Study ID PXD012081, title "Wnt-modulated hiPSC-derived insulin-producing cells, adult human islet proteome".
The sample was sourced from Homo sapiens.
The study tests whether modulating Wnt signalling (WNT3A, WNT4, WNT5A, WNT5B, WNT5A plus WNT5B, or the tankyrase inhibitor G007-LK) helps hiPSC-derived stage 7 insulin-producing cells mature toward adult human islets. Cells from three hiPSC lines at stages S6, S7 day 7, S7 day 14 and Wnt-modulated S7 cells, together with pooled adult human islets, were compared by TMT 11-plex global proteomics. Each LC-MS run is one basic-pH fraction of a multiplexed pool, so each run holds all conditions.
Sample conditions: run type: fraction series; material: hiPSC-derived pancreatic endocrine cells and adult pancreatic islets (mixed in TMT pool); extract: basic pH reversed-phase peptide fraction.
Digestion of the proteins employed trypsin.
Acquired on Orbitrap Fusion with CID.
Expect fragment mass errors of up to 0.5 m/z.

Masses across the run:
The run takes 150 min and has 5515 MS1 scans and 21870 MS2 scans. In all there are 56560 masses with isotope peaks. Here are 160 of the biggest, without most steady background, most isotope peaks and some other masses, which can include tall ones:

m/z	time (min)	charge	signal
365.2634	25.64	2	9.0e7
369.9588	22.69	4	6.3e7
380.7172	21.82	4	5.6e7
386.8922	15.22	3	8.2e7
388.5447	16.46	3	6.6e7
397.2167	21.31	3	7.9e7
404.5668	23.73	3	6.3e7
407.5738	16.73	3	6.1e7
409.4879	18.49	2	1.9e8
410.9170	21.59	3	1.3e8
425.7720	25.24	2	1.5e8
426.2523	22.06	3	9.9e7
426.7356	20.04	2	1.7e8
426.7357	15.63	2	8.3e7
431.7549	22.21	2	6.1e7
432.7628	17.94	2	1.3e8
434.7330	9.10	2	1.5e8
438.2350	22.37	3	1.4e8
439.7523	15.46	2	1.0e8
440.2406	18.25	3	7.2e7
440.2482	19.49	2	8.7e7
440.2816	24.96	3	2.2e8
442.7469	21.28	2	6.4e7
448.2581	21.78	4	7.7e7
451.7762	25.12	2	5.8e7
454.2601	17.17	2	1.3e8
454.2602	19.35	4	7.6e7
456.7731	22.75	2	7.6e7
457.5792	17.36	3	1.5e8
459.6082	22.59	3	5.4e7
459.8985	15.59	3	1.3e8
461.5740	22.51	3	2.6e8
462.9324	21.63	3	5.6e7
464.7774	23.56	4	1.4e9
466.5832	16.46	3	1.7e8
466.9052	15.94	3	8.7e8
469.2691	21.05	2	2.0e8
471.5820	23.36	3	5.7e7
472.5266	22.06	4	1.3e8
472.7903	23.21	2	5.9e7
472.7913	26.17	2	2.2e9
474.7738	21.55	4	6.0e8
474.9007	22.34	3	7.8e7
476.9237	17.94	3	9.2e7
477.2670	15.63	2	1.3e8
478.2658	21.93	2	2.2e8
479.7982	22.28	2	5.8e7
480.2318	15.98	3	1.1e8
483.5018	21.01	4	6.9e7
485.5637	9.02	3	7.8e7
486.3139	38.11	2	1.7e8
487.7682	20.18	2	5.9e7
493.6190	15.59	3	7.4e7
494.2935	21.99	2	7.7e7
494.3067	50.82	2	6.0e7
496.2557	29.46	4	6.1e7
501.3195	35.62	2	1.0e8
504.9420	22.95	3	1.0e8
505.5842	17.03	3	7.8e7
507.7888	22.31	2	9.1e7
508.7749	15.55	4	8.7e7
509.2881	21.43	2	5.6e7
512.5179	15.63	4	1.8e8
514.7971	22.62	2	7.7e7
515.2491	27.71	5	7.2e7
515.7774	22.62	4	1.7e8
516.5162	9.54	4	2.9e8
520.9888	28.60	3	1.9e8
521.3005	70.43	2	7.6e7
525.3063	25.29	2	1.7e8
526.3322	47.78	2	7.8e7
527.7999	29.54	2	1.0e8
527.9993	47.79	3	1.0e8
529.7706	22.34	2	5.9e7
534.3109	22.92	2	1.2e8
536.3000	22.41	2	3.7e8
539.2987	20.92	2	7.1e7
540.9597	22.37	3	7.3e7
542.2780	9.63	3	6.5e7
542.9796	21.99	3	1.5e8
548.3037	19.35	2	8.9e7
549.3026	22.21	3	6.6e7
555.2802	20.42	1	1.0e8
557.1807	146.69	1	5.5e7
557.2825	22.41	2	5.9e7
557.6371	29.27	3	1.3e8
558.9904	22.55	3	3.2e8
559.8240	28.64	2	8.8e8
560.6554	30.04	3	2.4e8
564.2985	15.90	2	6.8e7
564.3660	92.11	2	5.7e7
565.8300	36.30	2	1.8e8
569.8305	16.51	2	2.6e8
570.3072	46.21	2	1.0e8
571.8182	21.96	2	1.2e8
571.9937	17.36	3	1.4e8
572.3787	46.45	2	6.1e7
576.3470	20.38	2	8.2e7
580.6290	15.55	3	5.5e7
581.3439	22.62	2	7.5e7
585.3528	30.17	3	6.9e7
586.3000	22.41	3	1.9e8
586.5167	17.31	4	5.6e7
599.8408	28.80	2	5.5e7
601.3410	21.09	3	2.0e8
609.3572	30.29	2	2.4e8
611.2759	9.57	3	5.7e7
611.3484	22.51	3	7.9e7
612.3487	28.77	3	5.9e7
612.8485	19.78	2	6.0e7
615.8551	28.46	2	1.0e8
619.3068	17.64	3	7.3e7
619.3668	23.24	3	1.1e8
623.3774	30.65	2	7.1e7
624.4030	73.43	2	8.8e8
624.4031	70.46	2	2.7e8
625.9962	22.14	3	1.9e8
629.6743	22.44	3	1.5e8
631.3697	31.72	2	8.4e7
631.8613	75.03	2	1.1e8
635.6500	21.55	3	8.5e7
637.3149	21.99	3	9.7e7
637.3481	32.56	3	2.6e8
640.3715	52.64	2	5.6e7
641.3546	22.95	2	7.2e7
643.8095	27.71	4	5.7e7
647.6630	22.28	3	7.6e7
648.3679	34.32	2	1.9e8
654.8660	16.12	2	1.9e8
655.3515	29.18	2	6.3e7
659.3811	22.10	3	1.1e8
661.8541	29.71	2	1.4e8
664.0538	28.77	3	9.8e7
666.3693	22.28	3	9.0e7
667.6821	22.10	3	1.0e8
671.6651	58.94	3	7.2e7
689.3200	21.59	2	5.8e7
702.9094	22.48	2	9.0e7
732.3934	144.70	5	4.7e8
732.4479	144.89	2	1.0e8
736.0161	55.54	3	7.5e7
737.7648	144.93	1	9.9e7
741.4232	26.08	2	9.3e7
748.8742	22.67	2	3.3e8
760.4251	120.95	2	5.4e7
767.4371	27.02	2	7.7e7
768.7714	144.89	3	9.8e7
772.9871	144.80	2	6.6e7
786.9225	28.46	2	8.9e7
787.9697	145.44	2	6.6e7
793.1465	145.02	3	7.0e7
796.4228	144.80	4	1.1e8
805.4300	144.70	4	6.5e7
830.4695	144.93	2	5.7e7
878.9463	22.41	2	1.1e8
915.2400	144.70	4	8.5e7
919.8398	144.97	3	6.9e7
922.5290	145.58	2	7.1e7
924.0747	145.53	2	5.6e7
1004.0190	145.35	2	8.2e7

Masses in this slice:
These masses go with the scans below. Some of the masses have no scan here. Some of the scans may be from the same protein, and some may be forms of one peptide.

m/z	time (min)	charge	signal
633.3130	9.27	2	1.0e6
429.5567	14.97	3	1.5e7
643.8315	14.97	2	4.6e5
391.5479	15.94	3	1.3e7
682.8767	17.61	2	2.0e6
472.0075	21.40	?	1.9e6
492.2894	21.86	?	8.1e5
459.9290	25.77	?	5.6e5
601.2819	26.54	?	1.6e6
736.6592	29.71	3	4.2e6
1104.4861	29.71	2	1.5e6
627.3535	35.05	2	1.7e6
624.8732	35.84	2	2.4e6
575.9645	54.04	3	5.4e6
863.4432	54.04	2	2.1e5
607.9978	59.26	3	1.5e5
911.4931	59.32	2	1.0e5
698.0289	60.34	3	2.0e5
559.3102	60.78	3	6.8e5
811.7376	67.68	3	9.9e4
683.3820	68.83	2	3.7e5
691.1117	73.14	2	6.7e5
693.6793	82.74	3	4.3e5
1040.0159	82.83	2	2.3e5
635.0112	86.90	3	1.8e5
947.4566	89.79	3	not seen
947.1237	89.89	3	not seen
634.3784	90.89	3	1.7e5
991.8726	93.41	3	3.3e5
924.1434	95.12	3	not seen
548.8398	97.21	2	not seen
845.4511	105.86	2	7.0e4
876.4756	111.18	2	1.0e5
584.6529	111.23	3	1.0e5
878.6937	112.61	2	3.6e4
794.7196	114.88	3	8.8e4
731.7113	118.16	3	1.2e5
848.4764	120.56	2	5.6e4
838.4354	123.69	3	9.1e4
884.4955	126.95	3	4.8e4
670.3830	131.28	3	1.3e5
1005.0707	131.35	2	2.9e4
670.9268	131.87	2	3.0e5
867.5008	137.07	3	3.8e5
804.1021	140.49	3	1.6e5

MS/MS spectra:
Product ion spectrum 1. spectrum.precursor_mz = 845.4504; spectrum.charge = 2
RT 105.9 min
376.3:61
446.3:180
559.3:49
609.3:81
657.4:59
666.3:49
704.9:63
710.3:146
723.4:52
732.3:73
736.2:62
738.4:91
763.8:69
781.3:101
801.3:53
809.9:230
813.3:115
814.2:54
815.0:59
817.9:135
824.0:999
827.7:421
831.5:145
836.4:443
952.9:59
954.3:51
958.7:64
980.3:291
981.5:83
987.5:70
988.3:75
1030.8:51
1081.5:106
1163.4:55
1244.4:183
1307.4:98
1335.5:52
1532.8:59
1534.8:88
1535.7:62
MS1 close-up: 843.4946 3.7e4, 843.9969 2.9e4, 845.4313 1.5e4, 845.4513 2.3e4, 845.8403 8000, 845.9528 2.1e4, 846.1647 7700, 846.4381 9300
Candidate: (tmt)-TDYTPFSC(cam)LK(tmt)
Conf.: 99%
Assignments: 376.3 y1, 446.3 b2, 609.3 b3, 710.3 b4, 736.2 y4, 836.4 precursor-H2O(2+), 954.3 b6, 980.3 y6, 981.5 y6 M+1, 1081.5 y7, 1244.4 y8

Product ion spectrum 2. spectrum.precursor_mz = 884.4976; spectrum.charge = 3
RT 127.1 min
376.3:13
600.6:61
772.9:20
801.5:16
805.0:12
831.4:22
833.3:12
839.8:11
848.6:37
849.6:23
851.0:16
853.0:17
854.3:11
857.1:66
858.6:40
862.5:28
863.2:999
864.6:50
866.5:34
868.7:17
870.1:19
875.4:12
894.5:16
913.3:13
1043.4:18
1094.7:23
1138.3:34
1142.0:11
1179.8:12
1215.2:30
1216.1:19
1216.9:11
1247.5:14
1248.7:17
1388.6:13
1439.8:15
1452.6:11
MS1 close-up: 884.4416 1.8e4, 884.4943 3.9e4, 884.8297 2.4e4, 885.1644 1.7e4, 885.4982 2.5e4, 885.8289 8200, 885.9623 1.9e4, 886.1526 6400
Candidate: (tmt)-M(ox)SSALESVTVSDRPLGVSITK(tmt)
Conf.: 90%
Assignments: 600.6 y9(2+), 864.6 b6, 1094.7 y19(2+), 1138.3 y20(2+)

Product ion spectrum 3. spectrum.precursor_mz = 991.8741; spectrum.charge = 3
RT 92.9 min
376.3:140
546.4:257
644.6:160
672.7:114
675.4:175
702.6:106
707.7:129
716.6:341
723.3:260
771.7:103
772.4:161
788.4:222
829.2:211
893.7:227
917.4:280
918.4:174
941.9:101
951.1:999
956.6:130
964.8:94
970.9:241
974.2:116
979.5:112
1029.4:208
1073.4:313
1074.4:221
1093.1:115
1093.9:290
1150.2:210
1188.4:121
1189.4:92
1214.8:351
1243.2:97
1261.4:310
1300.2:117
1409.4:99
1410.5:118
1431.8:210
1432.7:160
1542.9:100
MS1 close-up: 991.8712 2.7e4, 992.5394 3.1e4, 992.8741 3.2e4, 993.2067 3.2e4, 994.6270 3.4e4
Candidate: (tmt)-IK(tmt)NENTEGSPQEDGVELEGLK(tmt)
Conf.: 99%
Assignments: 376.3 y1, 546.4 y3, 644.6 b7(2+), 672.7 b8(2+) or a2, 675.4 y4, 716.6 b9(2+), 723.3 y11(2+), 772.4 y12(2+), 788.4 y5, 829.2 b11(2+), 893.7 b12(2+), 917.4 y6, 918.4 y6 M+1, 941.9 b13-H2O(2+), 951.1 b13(2+), 979.5 b14(2+), 1029.4 b15(2+), 1073.4 y8, 1074.4 y8 M+1, 1093.9 b16(2+), 1150.2 b17(2+), 1188.4 y9, 1189.4 y9 M+1, 1214.8 b18(2+), 1243.2 b19(2+), 1300.2 b20(2+), 1431.8 b9, 1432.7 b9 M+1, 1542.9 y12

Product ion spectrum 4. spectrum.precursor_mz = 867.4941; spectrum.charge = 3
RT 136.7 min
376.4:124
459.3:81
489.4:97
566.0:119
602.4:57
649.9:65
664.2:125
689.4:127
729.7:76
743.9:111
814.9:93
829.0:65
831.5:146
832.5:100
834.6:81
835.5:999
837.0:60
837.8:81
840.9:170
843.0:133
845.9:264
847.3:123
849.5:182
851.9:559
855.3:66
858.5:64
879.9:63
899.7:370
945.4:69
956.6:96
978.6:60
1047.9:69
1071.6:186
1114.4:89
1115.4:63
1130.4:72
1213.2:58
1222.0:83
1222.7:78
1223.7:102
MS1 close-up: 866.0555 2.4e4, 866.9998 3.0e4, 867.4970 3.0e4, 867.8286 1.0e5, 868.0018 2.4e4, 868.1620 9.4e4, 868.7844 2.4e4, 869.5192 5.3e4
Candidate: (tmt)-NDGEK(tmt)QPVC(cam)TNPLSILK(tmt)
Conf.: 99%
Assignments: 376.4 y1, 459.3 b2, 489.4 y2, 566.0 b6(2+), 602.4 y3, 664.2 b8(2+), 689.4 y4, 743.9 b9(2+), 851.9 b11(2+), 899.7 y6, 956.6 b13(2+), 978.6 y13(2+), 1071.6 y15(2+)

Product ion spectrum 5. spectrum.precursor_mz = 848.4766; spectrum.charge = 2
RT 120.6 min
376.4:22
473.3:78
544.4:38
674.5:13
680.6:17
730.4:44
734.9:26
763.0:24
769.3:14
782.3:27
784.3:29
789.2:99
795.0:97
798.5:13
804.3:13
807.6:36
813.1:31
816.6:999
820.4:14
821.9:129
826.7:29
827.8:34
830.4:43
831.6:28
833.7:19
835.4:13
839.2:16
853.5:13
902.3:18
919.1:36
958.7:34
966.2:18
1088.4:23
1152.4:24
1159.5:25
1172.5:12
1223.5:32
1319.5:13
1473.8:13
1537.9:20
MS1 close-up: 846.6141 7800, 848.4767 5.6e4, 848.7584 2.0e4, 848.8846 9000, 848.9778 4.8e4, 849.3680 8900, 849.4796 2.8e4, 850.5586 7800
Candidate: (tmt)-M(ox)FTIDIGEAPK(tmt)
Conf.: 90%
Assignments: 376.4 y1, 473.3 y2, 544.4 y3, 730.4 y5, 826.7 y6-NH3, 835.4 b5-H2O, 853.5 b5, 958.7 y7, 1152.4 b8, 1223.5 b9

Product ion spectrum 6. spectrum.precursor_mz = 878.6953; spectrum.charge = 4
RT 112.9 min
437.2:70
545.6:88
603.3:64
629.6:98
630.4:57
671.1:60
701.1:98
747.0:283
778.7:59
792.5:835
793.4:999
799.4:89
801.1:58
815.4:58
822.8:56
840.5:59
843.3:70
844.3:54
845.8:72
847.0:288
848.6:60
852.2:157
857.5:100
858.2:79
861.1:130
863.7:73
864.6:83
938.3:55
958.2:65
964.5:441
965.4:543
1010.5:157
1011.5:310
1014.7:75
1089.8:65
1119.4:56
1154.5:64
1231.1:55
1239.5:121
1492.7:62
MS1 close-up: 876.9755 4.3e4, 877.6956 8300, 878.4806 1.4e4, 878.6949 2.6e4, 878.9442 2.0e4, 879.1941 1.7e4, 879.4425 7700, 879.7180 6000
Candidate: (tmt)-K(tmt)M(ox)GQAVPAPTGAPPGGQPDYSAAWAEYYR picked at isotope +1
Conf.: 85%
Assignments: 545.6 b6(2+), 629.6 b8(2+), 701.1 y5, 792.5 b12(2+), 858.2 y15-H2O(2+), 958.2 y7, 964.5 y17(2+), 1010.5 b17(2+), 1239.5 b8-H2O

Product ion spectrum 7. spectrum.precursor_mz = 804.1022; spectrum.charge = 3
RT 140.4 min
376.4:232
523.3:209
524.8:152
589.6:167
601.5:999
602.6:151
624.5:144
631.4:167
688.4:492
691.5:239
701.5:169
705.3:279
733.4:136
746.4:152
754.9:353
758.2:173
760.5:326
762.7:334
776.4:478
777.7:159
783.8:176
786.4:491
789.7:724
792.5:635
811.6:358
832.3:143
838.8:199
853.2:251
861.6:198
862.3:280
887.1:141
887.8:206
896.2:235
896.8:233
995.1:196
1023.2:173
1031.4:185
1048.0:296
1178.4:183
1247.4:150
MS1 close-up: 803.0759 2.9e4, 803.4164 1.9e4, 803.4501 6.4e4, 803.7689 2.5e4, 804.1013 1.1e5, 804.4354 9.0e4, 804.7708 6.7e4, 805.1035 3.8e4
Candidate: (tmt)-FVLSGANIM(ox)C(cam)P(ox)GLTSPGAK(tmt)
Conf.: 40%
Assignments: 376.4 y1, 589.6 b3, 601.5 y4, 602.6 y4 M+1, 688.4 y5, 733.4 b5, 754.9 b12(2+), 786.4 b6-H2O, 789.7 y6, 811.6 b13(2+), 853.2 b14-H2O(2+), 862.3 b14(2+)

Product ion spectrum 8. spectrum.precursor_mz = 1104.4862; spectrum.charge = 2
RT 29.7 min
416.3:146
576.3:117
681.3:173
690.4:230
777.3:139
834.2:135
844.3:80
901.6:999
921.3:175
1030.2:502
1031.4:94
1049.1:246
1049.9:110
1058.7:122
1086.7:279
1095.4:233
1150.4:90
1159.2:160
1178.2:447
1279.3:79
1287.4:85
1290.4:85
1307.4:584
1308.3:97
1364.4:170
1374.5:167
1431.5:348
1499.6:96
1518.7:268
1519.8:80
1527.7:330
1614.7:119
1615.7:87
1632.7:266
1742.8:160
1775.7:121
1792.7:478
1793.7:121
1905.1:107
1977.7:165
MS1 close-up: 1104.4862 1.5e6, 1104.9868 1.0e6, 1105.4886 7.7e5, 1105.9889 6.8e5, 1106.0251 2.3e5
Candidate: (tmt)-WC(cam)NSGSQEEGYSQYQR
Conf.: 99%
Assignments: 416.3 b1, 576.3 b2, 681.3 y5, 690.4 b3, 777.3 b4, 834.2 b5, 844.3 y6, 901.6 y7, 921.3 b6, 1030.2 y8, 1049.1 b7, 1095.4 precursor-H2O(2+), 1150.4 a8, 1159.2 y9, 1178.2 b8, 1279.3 a9, 1287.4 y10, 1290.4 b9-NH3, 1307.4 b9, 1308.3 b9 M+1, 1364.4 b10, 1374.5 y11, 1431.5 y12, 1499.6 a11, 1518.7 y13, 1519.8 y13 M+1, 1527.7 b11, 1614.7 b12, 1615.7 b12 M+1, 1632.7 y14, 1742.8 b13, 1775.7 y15-NH3, 1792.7 y15, 1793.7 y15 M+1

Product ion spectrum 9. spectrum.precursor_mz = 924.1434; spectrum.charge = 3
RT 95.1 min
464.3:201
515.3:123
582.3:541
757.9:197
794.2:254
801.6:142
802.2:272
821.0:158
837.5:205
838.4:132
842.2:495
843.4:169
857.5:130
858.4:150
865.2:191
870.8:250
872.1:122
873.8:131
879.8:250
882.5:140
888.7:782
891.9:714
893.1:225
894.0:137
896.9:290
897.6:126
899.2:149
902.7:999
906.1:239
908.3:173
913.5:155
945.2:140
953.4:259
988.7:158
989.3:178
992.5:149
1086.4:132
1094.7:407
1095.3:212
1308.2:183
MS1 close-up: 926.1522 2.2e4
Candidate: (tmt)-VADREPSFLAAQGNGYAPDGPPGVR
Conf.: 90%
Assignments: 582.3 y6, 757.9 b12(2+), 794.2 y8, 865.2 y9, 872.1 b15(2+), 953.4 b16(2+), 989.3 b17(2+), 1094.7 b19(2+)

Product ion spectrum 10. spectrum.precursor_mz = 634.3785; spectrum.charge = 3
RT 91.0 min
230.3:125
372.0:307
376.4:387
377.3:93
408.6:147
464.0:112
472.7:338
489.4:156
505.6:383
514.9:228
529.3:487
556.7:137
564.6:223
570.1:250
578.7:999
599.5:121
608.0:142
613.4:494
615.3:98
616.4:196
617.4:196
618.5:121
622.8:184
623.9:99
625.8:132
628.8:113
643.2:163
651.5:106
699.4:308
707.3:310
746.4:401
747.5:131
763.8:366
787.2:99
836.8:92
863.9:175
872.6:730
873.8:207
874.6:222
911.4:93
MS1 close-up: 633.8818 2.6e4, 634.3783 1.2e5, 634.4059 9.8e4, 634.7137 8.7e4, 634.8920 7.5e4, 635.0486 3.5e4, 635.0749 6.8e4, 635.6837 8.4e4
Candidate: (tmt)-RLQDLATQLQEK(tmt)
Conf.: 70%
Assignments: 372.0 b4(2+), 376.4 y1, 377.3 y1 M+1, 464.0 b6(2+), 505.6 y2 or b7-H2O(2+), 578.7 b8(2+), 599.5 a3, 616.4 y3-NH3, 628.8 precursor-H2O(3+), 699.4 b10(2+), 746.4 y4, 747.5 y4 M+1, 763.8 b11(2+), 874.6 y5

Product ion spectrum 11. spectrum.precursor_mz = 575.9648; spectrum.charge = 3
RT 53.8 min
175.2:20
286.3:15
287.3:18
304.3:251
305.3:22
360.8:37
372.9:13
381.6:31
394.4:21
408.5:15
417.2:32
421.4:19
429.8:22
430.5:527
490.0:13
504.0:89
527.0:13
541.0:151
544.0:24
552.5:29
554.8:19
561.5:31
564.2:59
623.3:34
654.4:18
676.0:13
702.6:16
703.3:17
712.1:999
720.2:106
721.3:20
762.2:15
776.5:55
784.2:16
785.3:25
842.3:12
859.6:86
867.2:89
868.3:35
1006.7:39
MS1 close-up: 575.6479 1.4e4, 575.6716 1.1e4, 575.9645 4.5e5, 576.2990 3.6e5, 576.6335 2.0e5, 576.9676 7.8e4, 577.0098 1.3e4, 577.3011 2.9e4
Candidate: (tmt)-RGTVTDFPGFDER
Conf.: 99%
Assignments: 175.2 y1, 304.3 y2, 360.8 y6(2+), 430.5 b6(2+), 504.0 b7(2+), 552.5 b8(2+), 623.3 y5, 712.1 b11(2+), 720.2 y6, 721.3 y6 M+1, 776.5 b12(2+), 859.6 b6, 867.2 y7, 868.3 y7 M+1, 1006.7 b7

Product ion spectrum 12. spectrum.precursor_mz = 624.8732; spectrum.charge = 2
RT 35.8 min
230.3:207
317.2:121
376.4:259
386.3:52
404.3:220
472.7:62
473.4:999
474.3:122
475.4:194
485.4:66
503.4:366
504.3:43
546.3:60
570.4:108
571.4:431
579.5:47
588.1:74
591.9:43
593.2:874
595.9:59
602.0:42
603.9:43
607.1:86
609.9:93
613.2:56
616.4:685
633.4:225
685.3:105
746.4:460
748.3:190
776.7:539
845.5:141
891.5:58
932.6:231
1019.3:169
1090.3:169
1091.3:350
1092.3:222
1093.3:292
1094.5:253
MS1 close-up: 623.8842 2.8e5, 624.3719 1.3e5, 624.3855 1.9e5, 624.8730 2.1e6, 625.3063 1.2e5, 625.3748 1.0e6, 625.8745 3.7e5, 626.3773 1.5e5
Candidate: (tmt)-SSVLC(cam)PK(tmt)
Conf.: 99%
Assignments: 317.2 b1, 376.4 y1, 386.3 b2-H2O, 404.3 b2, 473.4 y2, 474.3 y2 M+1, 475.4 a3, 485.4 b3-H2O, 503.4 b3, 504.3 b3 M+1, 633.4 y3, 746.4 y4, 845.5 y5, 932.6 y6

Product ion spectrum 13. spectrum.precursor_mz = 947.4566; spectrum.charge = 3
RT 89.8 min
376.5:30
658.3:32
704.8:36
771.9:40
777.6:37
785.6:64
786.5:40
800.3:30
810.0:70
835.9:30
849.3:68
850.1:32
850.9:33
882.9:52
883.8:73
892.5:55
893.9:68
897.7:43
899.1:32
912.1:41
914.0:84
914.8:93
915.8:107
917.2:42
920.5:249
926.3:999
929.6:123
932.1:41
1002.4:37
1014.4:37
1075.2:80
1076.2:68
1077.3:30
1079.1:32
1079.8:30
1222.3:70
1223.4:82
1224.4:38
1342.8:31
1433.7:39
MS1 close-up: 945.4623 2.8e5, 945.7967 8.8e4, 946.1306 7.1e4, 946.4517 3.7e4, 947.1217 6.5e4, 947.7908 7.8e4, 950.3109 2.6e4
Candidate: (tmt)-ESVLAGC(cam)EFPLHQENSEM(ox)C(cam)K(tmt) picked at isotope +1
Conf.: 90%
Other candidates: (tmt)-ESVLAGC(cam)EFPLHQEN(deam)SEM(ox)C(cam)K(tmt) (5%)
Assignments for the first candidate: 658.3 b4, 800.3 y11-H2O(2+), 849.3 b13(2+), 882.9 y12(2+), 899.1 y5, 914.0 b14(2+), 1014.4 b16(2+), 1075.2 b8, 1076.2 b8 M+1, 1079.1 b17(2+), 1222.3 b9, 1223.4 b19-H2O(2+)

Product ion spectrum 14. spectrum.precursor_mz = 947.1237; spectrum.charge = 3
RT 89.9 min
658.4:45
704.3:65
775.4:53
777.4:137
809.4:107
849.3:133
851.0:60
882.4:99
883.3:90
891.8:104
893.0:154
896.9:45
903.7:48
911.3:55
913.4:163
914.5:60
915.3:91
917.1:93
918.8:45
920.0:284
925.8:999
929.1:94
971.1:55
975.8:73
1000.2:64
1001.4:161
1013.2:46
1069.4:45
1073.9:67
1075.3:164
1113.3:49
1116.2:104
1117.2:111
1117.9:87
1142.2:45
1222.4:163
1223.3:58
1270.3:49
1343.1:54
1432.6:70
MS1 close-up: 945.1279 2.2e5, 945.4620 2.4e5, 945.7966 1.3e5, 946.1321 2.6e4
Candidate: (tmt)-ESVLAGC(cam)EFPLHQENSEM(ox)C(cam)K(tmt)
Conf.: 90%
Assignments: 658.4 b4, 809.4 y11(2+), 849.3 b13(2+), 971.1 b15(2+), 1013.2 y6, 1075.3 b8, 1142.2 y7, 1222.4 b9, 1223.3 b9 M+1, 1270.3 y8, 1432.6 b11

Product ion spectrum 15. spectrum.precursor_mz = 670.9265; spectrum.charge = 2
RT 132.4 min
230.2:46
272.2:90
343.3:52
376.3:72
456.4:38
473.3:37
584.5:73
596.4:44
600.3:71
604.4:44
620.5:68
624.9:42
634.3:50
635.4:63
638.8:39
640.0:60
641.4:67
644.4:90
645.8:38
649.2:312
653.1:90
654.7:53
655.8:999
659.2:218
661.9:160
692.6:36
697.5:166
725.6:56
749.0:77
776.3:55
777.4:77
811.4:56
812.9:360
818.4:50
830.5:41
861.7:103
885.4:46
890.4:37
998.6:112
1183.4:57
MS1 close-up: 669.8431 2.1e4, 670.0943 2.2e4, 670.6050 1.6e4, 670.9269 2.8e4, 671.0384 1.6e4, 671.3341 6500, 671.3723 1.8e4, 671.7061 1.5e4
Candidate: (tmt)-IIQLLGTTPR
Conf.: 90%
Assignments: 272.2 y2, 343.3 b1, 456.4 b2, 584.5 b3, 644.4 y6, 661.9 precursor-H2O(2+), 697.5 b4, 885.4 y8, 998.6 y9

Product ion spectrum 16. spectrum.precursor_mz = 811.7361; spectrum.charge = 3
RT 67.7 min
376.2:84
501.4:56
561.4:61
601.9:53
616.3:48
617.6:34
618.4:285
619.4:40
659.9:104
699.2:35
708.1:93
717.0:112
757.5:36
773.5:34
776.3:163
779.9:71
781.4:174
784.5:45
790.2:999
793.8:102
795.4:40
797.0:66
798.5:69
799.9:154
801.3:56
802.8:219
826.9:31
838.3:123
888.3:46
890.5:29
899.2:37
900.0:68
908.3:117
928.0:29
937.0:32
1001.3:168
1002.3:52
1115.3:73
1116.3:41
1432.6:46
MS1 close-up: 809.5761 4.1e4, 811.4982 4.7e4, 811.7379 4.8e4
Candidate: (tmt)-IGGDAGTSLNSN(deam)DYGYGGQK(tmt)
Conf.: 90%
Assignments: 376.2 y1, 561.4 y3, 601.9 b11(2+), 616.3 y9(2+), 618.4 y4, 619.4 y4 M+1, 659.9 y10(2+), 717.0 y11(2+) or b13(2+), 773.5 y12(2+), 781.4 y5, 798.5 b14(2+), 801.3 b7, 826.9 b15(2+), 838.3 y6, 888.3 b8, 908.3 b16(2+), 928.0 b17-H2O(2+), 937.0 b17(2+), 1001.3 y7 or b9, 1115.3 b10

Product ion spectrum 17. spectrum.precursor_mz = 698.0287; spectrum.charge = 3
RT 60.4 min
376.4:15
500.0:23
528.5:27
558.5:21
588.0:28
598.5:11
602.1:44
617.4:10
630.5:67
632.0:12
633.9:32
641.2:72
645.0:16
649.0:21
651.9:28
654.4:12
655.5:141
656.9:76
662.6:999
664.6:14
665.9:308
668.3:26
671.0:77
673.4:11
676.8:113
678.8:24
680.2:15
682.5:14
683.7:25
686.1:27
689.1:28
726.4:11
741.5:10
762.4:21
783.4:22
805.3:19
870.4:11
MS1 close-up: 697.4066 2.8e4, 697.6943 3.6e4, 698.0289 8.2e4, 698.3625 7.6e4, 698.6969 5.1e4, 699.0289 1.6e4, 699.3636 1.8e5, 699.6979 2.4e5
Candidate: (tmt)-M(ox)GLGHEQGFGAP(ox)C(cam)LK(tmt)
Conf.: 80%
Other candidates: (tmt)-MGLGH(ox)EQGFGAP(ox)C(cam)LK(tmt) (5%)
Assignments for the first candidate: 500.0 b7(2+), 528.5 b8(2+), 602.1 b9(2+), 630.5 b10(2+), 665.9 b11(2+), 676.8 y10(2+), 762.4 y4

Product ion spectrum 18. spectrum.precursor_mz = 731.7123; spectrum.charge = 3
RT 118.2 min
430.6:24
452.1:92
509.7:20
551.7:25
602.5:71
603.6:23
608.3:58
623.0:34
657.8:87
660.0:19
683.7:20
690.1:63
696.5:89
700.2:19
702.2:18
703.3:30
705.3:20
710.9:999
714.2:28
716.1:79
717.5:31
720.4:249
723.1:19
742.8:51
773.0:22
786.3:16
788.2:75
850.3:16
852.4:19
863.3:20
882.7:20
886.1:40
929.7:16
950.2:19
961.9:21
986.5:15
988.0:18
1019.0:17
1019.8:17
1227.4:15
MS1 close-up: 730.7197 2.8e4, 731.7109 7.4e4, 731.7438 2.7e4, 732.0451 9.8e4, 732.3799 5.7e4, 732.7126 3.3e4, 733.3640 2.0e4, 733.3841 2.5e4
Candidate: (tmt)-EAPYM(ox)LPEDVFVERPR
Conf.: 70%
Assignments: 452.1 y7(2+), 882.7 y14(2+)

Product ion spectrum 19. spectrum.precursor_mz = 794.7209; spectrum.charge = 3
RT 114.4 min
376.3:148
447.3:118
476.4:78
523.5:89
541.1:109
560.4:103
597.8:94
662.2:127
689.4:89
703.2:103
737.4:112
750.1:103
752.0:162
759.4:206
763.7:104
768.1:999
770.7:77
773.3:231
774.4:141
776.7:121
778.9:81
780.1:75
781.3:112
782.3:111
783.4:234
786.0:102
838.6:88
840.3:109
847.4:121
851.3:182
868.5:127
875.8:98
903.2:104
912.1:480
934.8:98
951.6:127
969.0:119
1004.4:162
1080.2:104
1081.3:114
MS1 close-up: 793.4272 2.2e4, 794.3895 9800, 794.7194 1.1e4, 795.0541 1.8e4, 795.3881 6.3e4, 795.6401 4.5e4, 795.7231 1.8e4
Candidate: (tmt)-FEM(ox)LNAELEENQELANSR
Conf.: 90%
Assignments: 376.3 y3, 447.3 y4, 476.4 b6(2+), 560.4 y5, 662.2 b9(2+), 689.4 y6, 752.0 y13(2+), 783.4 b11(2+), 838.6 b12-H2O(2+), 847.4 b12(2+), 903.2 b13-H2O(2+), 912.1 b13(2+), 951.6 b6, 969.0 b14(2+), 1004.4 b15(2+)

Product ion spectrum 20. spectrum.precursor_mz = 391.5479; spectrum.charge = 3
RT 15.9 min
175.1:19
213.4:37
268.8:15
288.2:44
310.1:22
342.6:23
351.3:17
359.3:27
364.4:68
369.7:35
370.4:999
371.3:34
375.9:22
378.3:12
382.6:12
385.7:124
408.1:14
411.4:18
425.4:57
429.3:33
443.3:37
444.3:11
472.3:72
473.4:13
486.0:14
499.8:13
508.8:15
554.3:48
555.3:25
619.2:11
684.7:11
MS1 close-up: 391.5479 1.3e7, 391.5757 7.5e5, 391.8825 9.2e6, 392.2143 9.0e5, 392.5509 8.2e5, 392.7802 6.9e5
Candidate: (tmt)-EIM(ox)EHIR
Conf.: 99%
Assignments: 213.4 y3(2+), 288.2 y2, 359.3 b1, 385.7 precursor-H2O(3+), 425.4 y3, 443.3 b5(2+), 472.3 b2, 473.4 b2 M+1, 554.3 y4

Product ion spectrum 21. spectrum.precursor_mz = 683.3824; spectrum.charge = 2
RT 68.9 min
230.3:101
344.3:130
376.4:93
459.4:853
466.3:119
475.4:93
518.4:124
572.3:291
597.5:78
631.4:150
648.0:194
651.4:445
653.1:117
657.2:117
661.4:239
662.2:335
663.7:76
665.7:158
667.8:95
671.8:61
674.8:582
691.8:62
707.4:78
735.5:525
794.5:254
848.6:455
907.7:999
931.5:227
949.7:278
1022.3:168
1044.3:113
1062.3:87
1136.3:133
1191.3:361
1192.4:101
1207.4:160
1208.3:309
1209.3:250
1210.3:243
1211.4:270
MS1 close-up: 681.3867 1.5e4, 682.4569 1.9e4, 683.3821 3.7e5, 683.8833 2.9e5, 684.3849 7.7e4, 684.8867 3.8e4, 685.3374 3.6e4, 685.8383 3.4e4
Candidate: (tmt)-NDLYITIER
Conf.: 99%
Assignments: 344.3 b1, 459.4 b2, 518.4 y4, 572.3 b3, 631.4 y5, 674.8 precursor-H2O(2+), 707.4 a4, 735.5 b4, 794.5 y6, 848.6 b5, 907.7 y7, 931.5 b6-H2O, 949.7 b6

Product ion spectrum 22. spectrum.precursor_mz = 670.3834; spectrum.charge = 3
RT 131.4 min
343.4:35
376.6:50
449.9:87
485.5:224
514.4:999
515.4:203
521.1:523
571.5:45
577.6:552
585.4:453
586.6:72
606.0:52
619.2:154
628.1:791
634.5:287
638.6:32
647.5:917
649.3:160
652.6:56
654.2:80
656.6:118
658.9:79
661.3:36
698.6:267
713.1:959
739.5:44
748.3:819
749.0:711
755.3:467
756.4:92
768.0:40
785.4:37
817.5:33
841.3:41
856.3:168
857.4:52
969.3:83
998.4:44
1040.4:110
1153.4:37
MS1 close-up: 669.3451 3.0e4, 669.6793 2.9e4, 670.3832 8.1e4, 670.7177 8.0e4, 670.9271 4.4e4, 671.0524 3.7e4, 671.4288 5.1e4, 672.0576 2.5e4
Candidate: (tmt)-ELQGQIAAITGIAPGGQR
Conf.: 90%
Assignments: 449.9 b6(2+), 485.5 y10(2+), 514.4 y5, 515.4 y5 M+1, 521.1 y11(2+), 577.6 b9(2+), 585.4 y6, 619.2 b10-H2O(2+) or b10-NH3(2+), 628.1 b10(2+), 647.5 b11-H2O(2+), 656.6 b11(2+), 713.1 b12(2+), 739.5 b13-H2O(2+), 748.3 b13(2+), 755.3 y8, 756.4 y8 M+1, 785.4 b5, 856.3 y9, 857.4 y9 M+1, 969.3 y10 or b7, 1040.4 y11 or b8, 1153.4 b9

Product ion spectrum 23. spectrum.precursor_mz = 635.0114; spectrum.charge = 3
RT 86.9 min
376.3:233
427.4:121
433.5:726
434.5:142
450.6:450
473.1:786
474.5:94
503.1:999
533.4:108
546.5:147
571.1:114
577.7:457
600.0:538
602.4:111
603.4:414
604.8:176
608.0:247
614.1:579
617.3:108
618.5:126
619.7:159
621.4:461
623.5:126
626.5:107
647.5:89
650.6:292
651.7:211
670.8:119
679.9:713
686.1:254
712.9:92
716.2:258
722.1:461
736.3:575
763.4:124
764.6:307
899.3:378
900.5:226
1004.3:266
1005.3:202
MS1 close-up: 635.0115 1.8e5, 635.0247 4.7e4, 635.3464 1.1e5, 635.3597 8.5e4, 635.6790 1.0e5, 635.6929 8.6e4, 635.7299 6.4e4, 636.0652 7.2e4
Candidate: (tmt)-LHGILC(cam)DDM(ox)GLGK(tmt)
Conf.: 99%
Assignments: 376.3 y1, 433.5 y2 or y6(2+), 546.5 y3, 571.1 y8(2+), 577.7 b8(2+), 603.4 y4, 650.6 b4, 736.3 b11(2+), 764.6 b12(2+)

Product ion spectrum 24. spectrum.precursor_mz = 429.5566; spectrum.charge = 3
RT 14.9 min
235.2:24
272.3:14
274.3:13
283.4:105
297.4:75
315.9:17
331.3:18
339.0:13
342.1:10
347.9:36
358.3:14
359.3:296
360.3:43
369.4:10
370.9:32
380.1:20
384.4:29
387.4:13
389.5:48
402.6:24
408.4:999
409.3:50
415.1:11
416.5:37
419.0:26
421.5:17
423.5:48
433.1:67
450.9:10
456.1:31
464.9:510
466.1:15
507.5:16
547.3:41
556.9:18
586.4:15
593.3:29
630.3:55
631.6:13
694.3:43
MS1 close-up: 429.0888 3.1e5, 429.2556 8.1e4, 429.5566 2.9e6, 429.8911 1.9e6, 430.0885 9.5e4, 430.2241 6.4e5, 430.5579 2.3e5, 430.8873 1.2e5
Candidate: (tmt)-EPHM(ox)C(cam)LVR
Conf.: 99%
Assignments: 347.9 y5(2+), 359.3 b1, 360.3 b1 M+1, 370.9 b4(2+), 416.5 y6(2+), 464.9 y7(2+), 547.3 y4, 593.3 b3, 694.3 y5

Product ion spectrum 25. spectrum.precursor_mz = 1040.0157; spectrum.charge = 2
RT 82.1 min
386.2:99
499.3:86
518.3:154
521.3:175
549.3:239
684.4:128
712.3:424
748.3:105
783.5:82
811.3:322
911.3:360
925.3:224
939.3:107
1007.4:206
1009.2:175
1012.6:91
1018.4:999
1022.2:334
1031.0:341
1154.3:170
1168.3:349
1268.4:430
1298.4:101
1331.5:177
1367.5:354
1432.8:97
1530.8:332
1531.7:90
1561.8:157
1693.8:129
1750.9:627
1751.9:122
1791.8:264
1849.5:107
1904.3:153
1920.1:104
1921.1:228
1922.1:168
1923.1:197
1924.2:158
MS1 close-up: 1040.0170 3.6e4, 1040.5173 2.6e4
Candidate: (tmt)-VGYYVNNEYTETELR
Conf.: 99%
Assignments: 386.2 b2, 518.3 y4, 521.3 a3, 549.3 b3, 684.4 y11(2+) or a4, 712.3 b4, 748.3 y6, 783.5 a5, 811.3 b5, 911.3 y7, 925.3 b6, 1031.0 precursor-H2O(2+), 1154.3 y9, 1168.3 b8, 1268.4 y10, 1331.5 b9, 1367.5 y11, 1432.8 b10, 1530.8 y12, 1531.7 y12 M+1, 1561.8 b11, 1693.8 y13, 1750.9 y14, 1751.9 y14 M+1, 1791.8 b13

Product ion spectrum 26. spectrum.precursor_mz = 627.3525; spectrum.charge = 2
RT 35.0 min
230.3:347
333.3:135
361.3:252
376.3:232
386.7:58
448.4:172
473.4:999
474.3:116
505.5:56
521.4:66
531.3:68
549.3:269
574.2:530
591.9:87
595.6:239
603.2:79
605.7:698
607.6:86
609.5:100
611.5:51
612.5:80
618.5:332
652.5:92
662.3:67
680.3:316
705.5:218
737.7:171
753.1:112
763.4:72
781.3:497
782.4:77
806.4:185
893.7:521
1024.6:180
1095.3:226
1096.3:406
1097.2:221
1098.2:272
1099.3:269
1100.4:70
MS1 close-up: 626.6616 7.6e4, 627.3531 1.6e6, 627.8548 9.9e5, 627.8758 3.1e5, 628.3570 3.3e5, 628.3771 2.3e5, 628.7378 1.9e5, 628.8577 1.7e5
Candidate: (tmt)-MSTMTPK(tmt)
Conf.: 99%
Assignments: 333.3 a1, 361.3 b1, 376.3 y1, 448.4 b2, 473.4 y2, 474.3 y2 M+1, 521.4 a3, 531.3 b3-H2O, 549.3 b3, 574.2 y3, 618.5 precursor-H2O(2+), 662.3 b4-H2O, 680.3 b4, 705.5 y4, 763.4 b5-H2O, 781.3 b5, 782.4 b5 M+1, 806.4 y5, 893.7 y6

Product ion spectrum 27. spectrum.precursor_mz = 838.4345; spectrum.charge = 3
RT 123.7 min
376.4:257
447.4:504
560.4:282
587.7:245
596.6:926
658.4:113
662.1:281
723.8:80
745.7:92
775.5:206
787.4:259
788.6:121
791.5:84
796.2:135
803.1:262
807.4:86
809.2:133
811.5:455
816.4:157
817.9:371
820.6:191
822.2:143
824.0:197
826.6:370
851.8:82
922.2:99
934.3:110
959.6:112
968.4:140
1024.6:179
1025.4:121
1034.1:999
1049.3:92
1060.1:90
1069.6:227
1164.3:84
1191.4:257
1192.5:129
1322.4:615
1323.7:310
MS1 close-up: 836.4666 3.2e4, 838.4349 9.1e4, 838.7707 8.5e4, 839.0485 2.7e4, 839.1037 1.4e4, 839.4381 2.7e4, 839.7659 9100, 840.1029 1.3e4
Candidate: (tmt)-TDVLEFDDGTPATM(ox)SQIAK(tmt)
Conf.: 99%
Assignments: 376.4 y1, 447.4 y2, 560.4 y3, 596.6 y9(2+), 658.4 b4, 662.1 b10(2+), 745.7 b12(2+), 775.5 y5, 787.4 b5, 968.4 b16-H2O(2+), 1034.1 b17(2+), 1069.6 b18(2+), 1322.4 b10

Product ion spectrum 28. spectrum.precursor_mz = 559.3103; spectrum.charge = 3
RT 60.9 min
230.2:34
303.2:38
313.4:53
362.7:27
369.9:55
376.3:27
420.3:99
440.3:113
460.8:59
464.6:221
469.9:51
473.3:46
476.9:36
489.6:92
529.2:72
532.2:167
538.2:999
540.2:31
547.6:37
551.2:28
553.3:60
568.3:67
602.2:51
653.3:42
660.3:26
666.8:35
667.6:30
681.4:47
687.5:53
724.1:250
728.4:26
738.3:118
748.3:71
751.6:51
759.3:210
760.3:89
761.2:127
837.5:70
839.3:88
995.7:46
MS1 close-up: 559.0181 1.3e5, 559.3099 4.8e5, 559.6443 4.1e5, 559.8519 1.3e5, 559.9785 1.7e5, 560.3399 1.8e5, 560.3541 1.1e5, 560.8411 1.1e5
Candidate: (tmt)-M(ox)YIALTGLQHAGR
Conf.: 99%
Assignments: 303.2 y3, 369.9 y7(2+), 420.3 y8(2+), 440.3 y4, 460.8 b6-H2O(2+), 469.9 b6(2+), 476.9 y9(2+), 489.6 b7-H2O(2+), 540.2 b2, 551.2 y5-NH3, 568.3 y5, 653.3 b3, 681.4 y6, 687.5 b10(2+), 724.1 b4, 738.3 y7, 751.6 b12(2+), 837.5 b5, 839.3 y8, 995.7 b7

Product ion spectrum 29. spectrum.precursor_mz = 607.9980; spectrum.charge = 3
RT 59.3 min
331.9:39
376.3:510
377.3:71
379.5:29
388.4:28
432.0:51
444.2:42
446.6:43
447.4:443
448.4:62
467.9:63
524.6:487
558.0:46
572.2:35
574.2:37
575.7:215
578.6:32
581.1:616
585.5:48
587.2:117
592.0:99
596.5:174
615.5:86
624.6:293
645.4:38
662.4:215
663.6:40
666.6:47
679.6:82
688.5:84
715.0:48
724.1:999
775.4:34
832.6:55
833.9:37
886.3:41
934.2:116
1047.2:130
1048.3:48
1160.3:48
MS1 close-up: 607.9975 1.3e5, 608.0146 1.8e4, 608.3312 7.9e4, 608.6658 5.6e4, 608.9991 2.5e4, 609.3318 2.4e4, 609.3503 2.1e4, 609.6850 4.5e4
Candidate: (tmt)-ATQC(cam)EDLLSQAK(tmt)
Conf.: 99%
Assignments: 331.9 y4(2+), 376.3 y1, 377.3 y1 M+1, 388.4 y5(2+), 447.4 y2, 448.4 y2 M+1, 467.9 b6(2+), 524.6 b7(2+), 581.1 b8(2+), 615.5 b9-H2O(2+), 624.6 b9(2+), 645.4 y4-NH3, 662.4 y4, 679.6 b10-H2O(2+), 688.5 b10(2+), 715.0 b11-H2O(2+), 724.1 b11(2+), 775.4 y5, 934.2 b6

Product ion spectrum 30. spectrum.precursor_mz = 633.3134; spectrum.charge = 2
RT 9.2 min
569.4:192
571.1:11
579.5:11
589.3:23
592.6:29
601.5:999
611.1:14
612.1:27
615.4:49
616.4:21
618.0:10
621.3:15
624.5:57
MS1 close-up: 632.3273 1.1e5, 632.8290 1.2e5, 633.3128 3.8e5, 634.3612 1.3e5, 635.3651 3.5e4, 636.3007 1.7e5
Candidate: (tmt)-QEM(ox)VNM(ox)PR
Conf.: 60%
Assignments: 615.4 y5-NH3, 624.5 precursor-H2O(2+)

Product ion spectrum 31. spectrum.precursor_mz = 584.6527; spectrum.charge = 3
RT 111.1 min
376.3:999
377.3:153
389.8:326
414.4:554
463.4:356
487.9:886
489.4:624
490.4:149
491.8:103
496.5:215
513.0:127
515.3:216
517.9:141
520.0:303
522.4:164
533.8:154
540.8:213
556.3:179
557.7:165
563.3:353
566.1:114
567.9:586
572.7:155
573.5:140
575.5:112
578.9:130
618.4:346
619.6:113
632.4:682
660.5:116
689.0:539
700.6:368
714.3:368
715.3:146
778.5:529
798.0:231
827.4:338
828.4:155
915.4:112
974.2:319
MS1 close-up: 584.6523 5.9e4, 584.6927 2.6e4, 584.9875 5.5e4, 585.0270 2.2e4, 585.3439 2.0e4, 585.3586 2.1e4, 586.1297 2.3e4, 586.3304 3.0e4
Candidate: (tmt)-DGLAQLM(ox)C(cam)ELK(tmt)
Conf.: 99%
Assignments: 376.3 y1, 377.3 y1 M+1, 389.8 y4(2+), 414.4 b6(2+), 463.4 y5(2+), 487.9 b7(2+), 489.4 y2, 490.4 y2 M+1, 515.3 b3, 520.0 y6(2+), 567.9 b8(2+), 578.9 precursor-H2O(3+), 618.4 y3, 619.6 y8(2+), 632.4 b9(2+), 689.0 b10(2+), 714.3 b5, 715.3 b5 M+1, 778.5 y4, 827.4 b6, 828.4 b6 M+1

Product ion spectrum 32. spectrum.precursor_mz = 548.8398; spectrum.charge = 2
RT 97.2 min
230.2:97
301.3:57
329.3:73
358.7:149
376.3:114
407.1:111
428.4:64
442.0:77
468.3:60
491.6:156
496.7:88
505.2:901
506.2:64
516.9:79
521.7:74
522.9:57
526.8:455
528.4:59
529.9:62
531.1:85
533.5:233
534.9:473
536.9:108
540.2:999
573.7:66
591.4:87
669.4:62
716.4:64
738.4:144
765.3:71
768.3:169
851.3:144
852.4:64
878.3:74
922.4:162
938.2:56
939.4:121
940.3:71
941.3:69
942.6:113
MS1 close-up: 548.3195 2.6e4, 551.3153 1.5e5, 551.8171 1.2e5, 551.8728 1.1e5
Candidate: (tmt)-VVYFLAR
Conf.: 98%
Assignments: 301.3 a1, 329.3 b1, 428.4 b2, 540.2 precursor-H2O(2+), 591.4 b3, 669.4 y5, 738.4 b4, 768.3 y6, 851.3 b5, 852.4 b5 M+1, 922.4 b6

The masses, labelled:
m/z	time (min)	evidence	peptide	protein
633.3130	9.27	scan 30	(tmt)-QEM(ox)VNM(ox)PR (uncertain)	FOCAD, if the peptide is right
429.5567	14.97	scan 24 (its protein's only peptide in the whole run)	(tmt)-EPHM(ox)C(cam)LVR	WDR43 (rests on one peptide)
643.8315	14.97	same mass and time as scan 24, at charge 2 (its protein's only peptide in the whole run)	(tmt)-EPHM(ox)C(cam)LVR	WDR43 (rests on one peptide)
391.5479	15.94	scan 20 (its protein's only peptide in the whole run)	(tmt)-EIM(ox)EHIR	MRPS25 (rests on one peptide)
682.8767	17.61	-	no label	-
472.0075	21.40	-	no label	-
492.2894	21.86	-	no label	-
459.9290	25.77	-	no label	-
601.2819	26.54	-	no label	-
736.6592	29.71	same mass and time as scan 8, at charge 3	(tmt)-WC(cam)NSGSQEEGYSQYQR	THOC7
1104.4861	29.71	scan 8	(tmt)-WC(cam)NSGSQEEGYSQYQR	THOC7
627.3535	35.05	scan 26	(tmt)-MSTMTPK(tmt)	TMED2
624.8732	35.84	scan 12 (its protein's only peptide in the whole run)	(tmt)-SSVLC(cam)PK(tmt)	SLC44A1 (rests on one peptide)
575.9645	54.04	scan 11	(tmt)-RGTVTDFPGFDER	ANXA5
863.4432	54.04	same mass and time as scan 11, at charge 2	(tmt)-RGTVTDFPGFDER	ANXA5
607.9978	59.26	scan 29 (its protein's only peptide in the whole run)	(tmt)-ATQC(cam)EDLLSQAK(tmt)	ASAP1 (rests on one peptide)
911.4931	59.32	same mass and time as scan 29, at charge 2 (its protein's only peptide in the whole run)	(tmt)-ATQC(cam)EDLLSQAK(tmt)	ASAP1 (rests on one peptide)
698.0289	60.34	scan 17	(tmt)-M(ox)GLGHEQGFGAP(ox)C(cam)LK(tmt) (site uncertain)	TES
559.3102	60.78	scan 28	(tmt)-M(ox)YIALTGLQHAGR	ACAD9
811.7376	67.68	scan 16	(tmt)-IGGDAGTSLNSN(deam)DYGYGGQK(tmt)	FUBP1
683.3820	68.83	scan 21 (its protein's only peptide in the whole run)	(tmt)-NDLYITIER	DOCK4 (rests on one peptide)
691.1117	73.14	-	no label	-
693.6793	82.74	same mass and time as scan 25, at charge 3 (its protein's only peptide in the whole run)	(tmt)-VGYYVNNEYTETELR	ASF1A (rests on one peptide)
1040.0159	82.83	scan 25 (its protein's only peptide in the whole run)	(tmt)-VGYYVNNEYTETELR	ASF1A (rests on one peptide)
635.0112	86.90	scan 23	(tmt)-LHGILC(cam)DDM(ox)GLGK(tmt)	BTAF1
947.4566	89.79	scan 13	(tmt)-ESVLAGC(cam)EFPLHQENSEM(ox)C(cam)K(tmt) picked at isotope +1	MTTP
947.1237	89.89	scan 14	(tmt)-ESVLAGC(cam)EFPLHQENSEM(ox)C(cam)K(tmt)	MTTP
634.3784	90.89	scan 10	(tmt)-RLQDLATQLQEK(tmt) (uncertain)	RNF40, if the peptide is right
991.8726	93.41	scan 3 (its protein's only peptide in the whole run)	(tmt)-IK(tmt)NENTEGSPQEDGVELEGLK(tmt)	TOP2A (rests on one peptide)
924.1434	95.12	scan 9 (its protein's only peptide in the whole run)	(tmt)-VADREPSFLAAQGNGYAPDGPPGVR	ARHGAP39 (rests on one peptide)
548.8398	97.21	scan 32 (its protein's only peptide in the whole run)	(tmt)-VVYFLAR	SCAP (rests on one peptide)
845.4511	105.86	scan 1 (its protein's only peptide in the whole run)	(tmt)-TDYTPFSC(cam)LK(tmt)	PRIM2 (rests on one peptide)
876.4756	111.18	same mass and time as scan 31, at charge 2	(tmt)-DGLAQLM(ox)C(cam)ELK(tmt)	EPHX2
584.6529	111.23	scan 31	(tmt)-DGLAQLM(ox)C(cam)ELK(tmt)	EPHX2
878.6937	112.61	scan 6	(tmt)-K(tmt)M(ox)GQAVPAPTGAPPGGQPDYSAAWAEYYR picked at isotope +1	FUBP1
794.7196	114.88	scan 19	(tmt)-FEM(ox)LNAELEENQELANSR	RNF40
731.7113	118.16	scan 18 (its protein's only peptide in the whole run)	(tmt)-EAPYM(ox)LPEDVFVERPR (uncertain)	EFR3B, if the peptide is right (rests on one peptide)
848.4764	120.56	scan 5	(tmt)-M(ox)FTIDIGEAPK(tmt)	TMED2
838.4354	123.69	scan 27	(tmt)-TDVLEFDDGTPATM(ox)SQIAK(tmt)	CYC1
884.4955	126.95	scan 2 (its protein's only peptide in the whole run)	(tmt)-M(ox)SSALESVTVSDRPLGVSITK(tmt)	ATF3 (rests on one peptide)
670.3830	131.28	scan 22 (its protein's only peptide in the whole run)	(tmt)-ELQGQIAAITGIAPGGQR	YOD1 (rests on one peptide)
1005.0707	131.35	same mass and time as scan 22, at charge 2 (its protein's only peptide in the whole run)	(tmt)-ELQGQIAAITGIAPGGQR	YOD1 (rests on one peptide)
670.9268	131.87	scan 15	(tmt)-IIQLLGTTPR	FOCAD
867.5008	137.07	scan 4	(tmt)-NDGEK(tmt)QPVC(cam)TNPLSILK(tmt)	CTTNBP2NL
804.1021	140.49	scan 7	(tmt)-FVLSGANIM(ox)C(cam)P(ox)GLTSPGAK(tmt) (only a guess)	MCTS1 (or a close relative), if the peptide is right

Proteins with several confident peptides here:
- Scans 5 and 26: 2 peptides of Transmembrane emp24 domain-containing protein 2 (TMED2, Q15363). These scans cover residues 98-104 and 107-117 of its 201 residues.
- Scans 6 and 16: 2 peptides of Far upstream element-binding protein 1 (FUBP1, Q96AE4). These scans cover residues 45-64 and 592-620 of its 644 residues.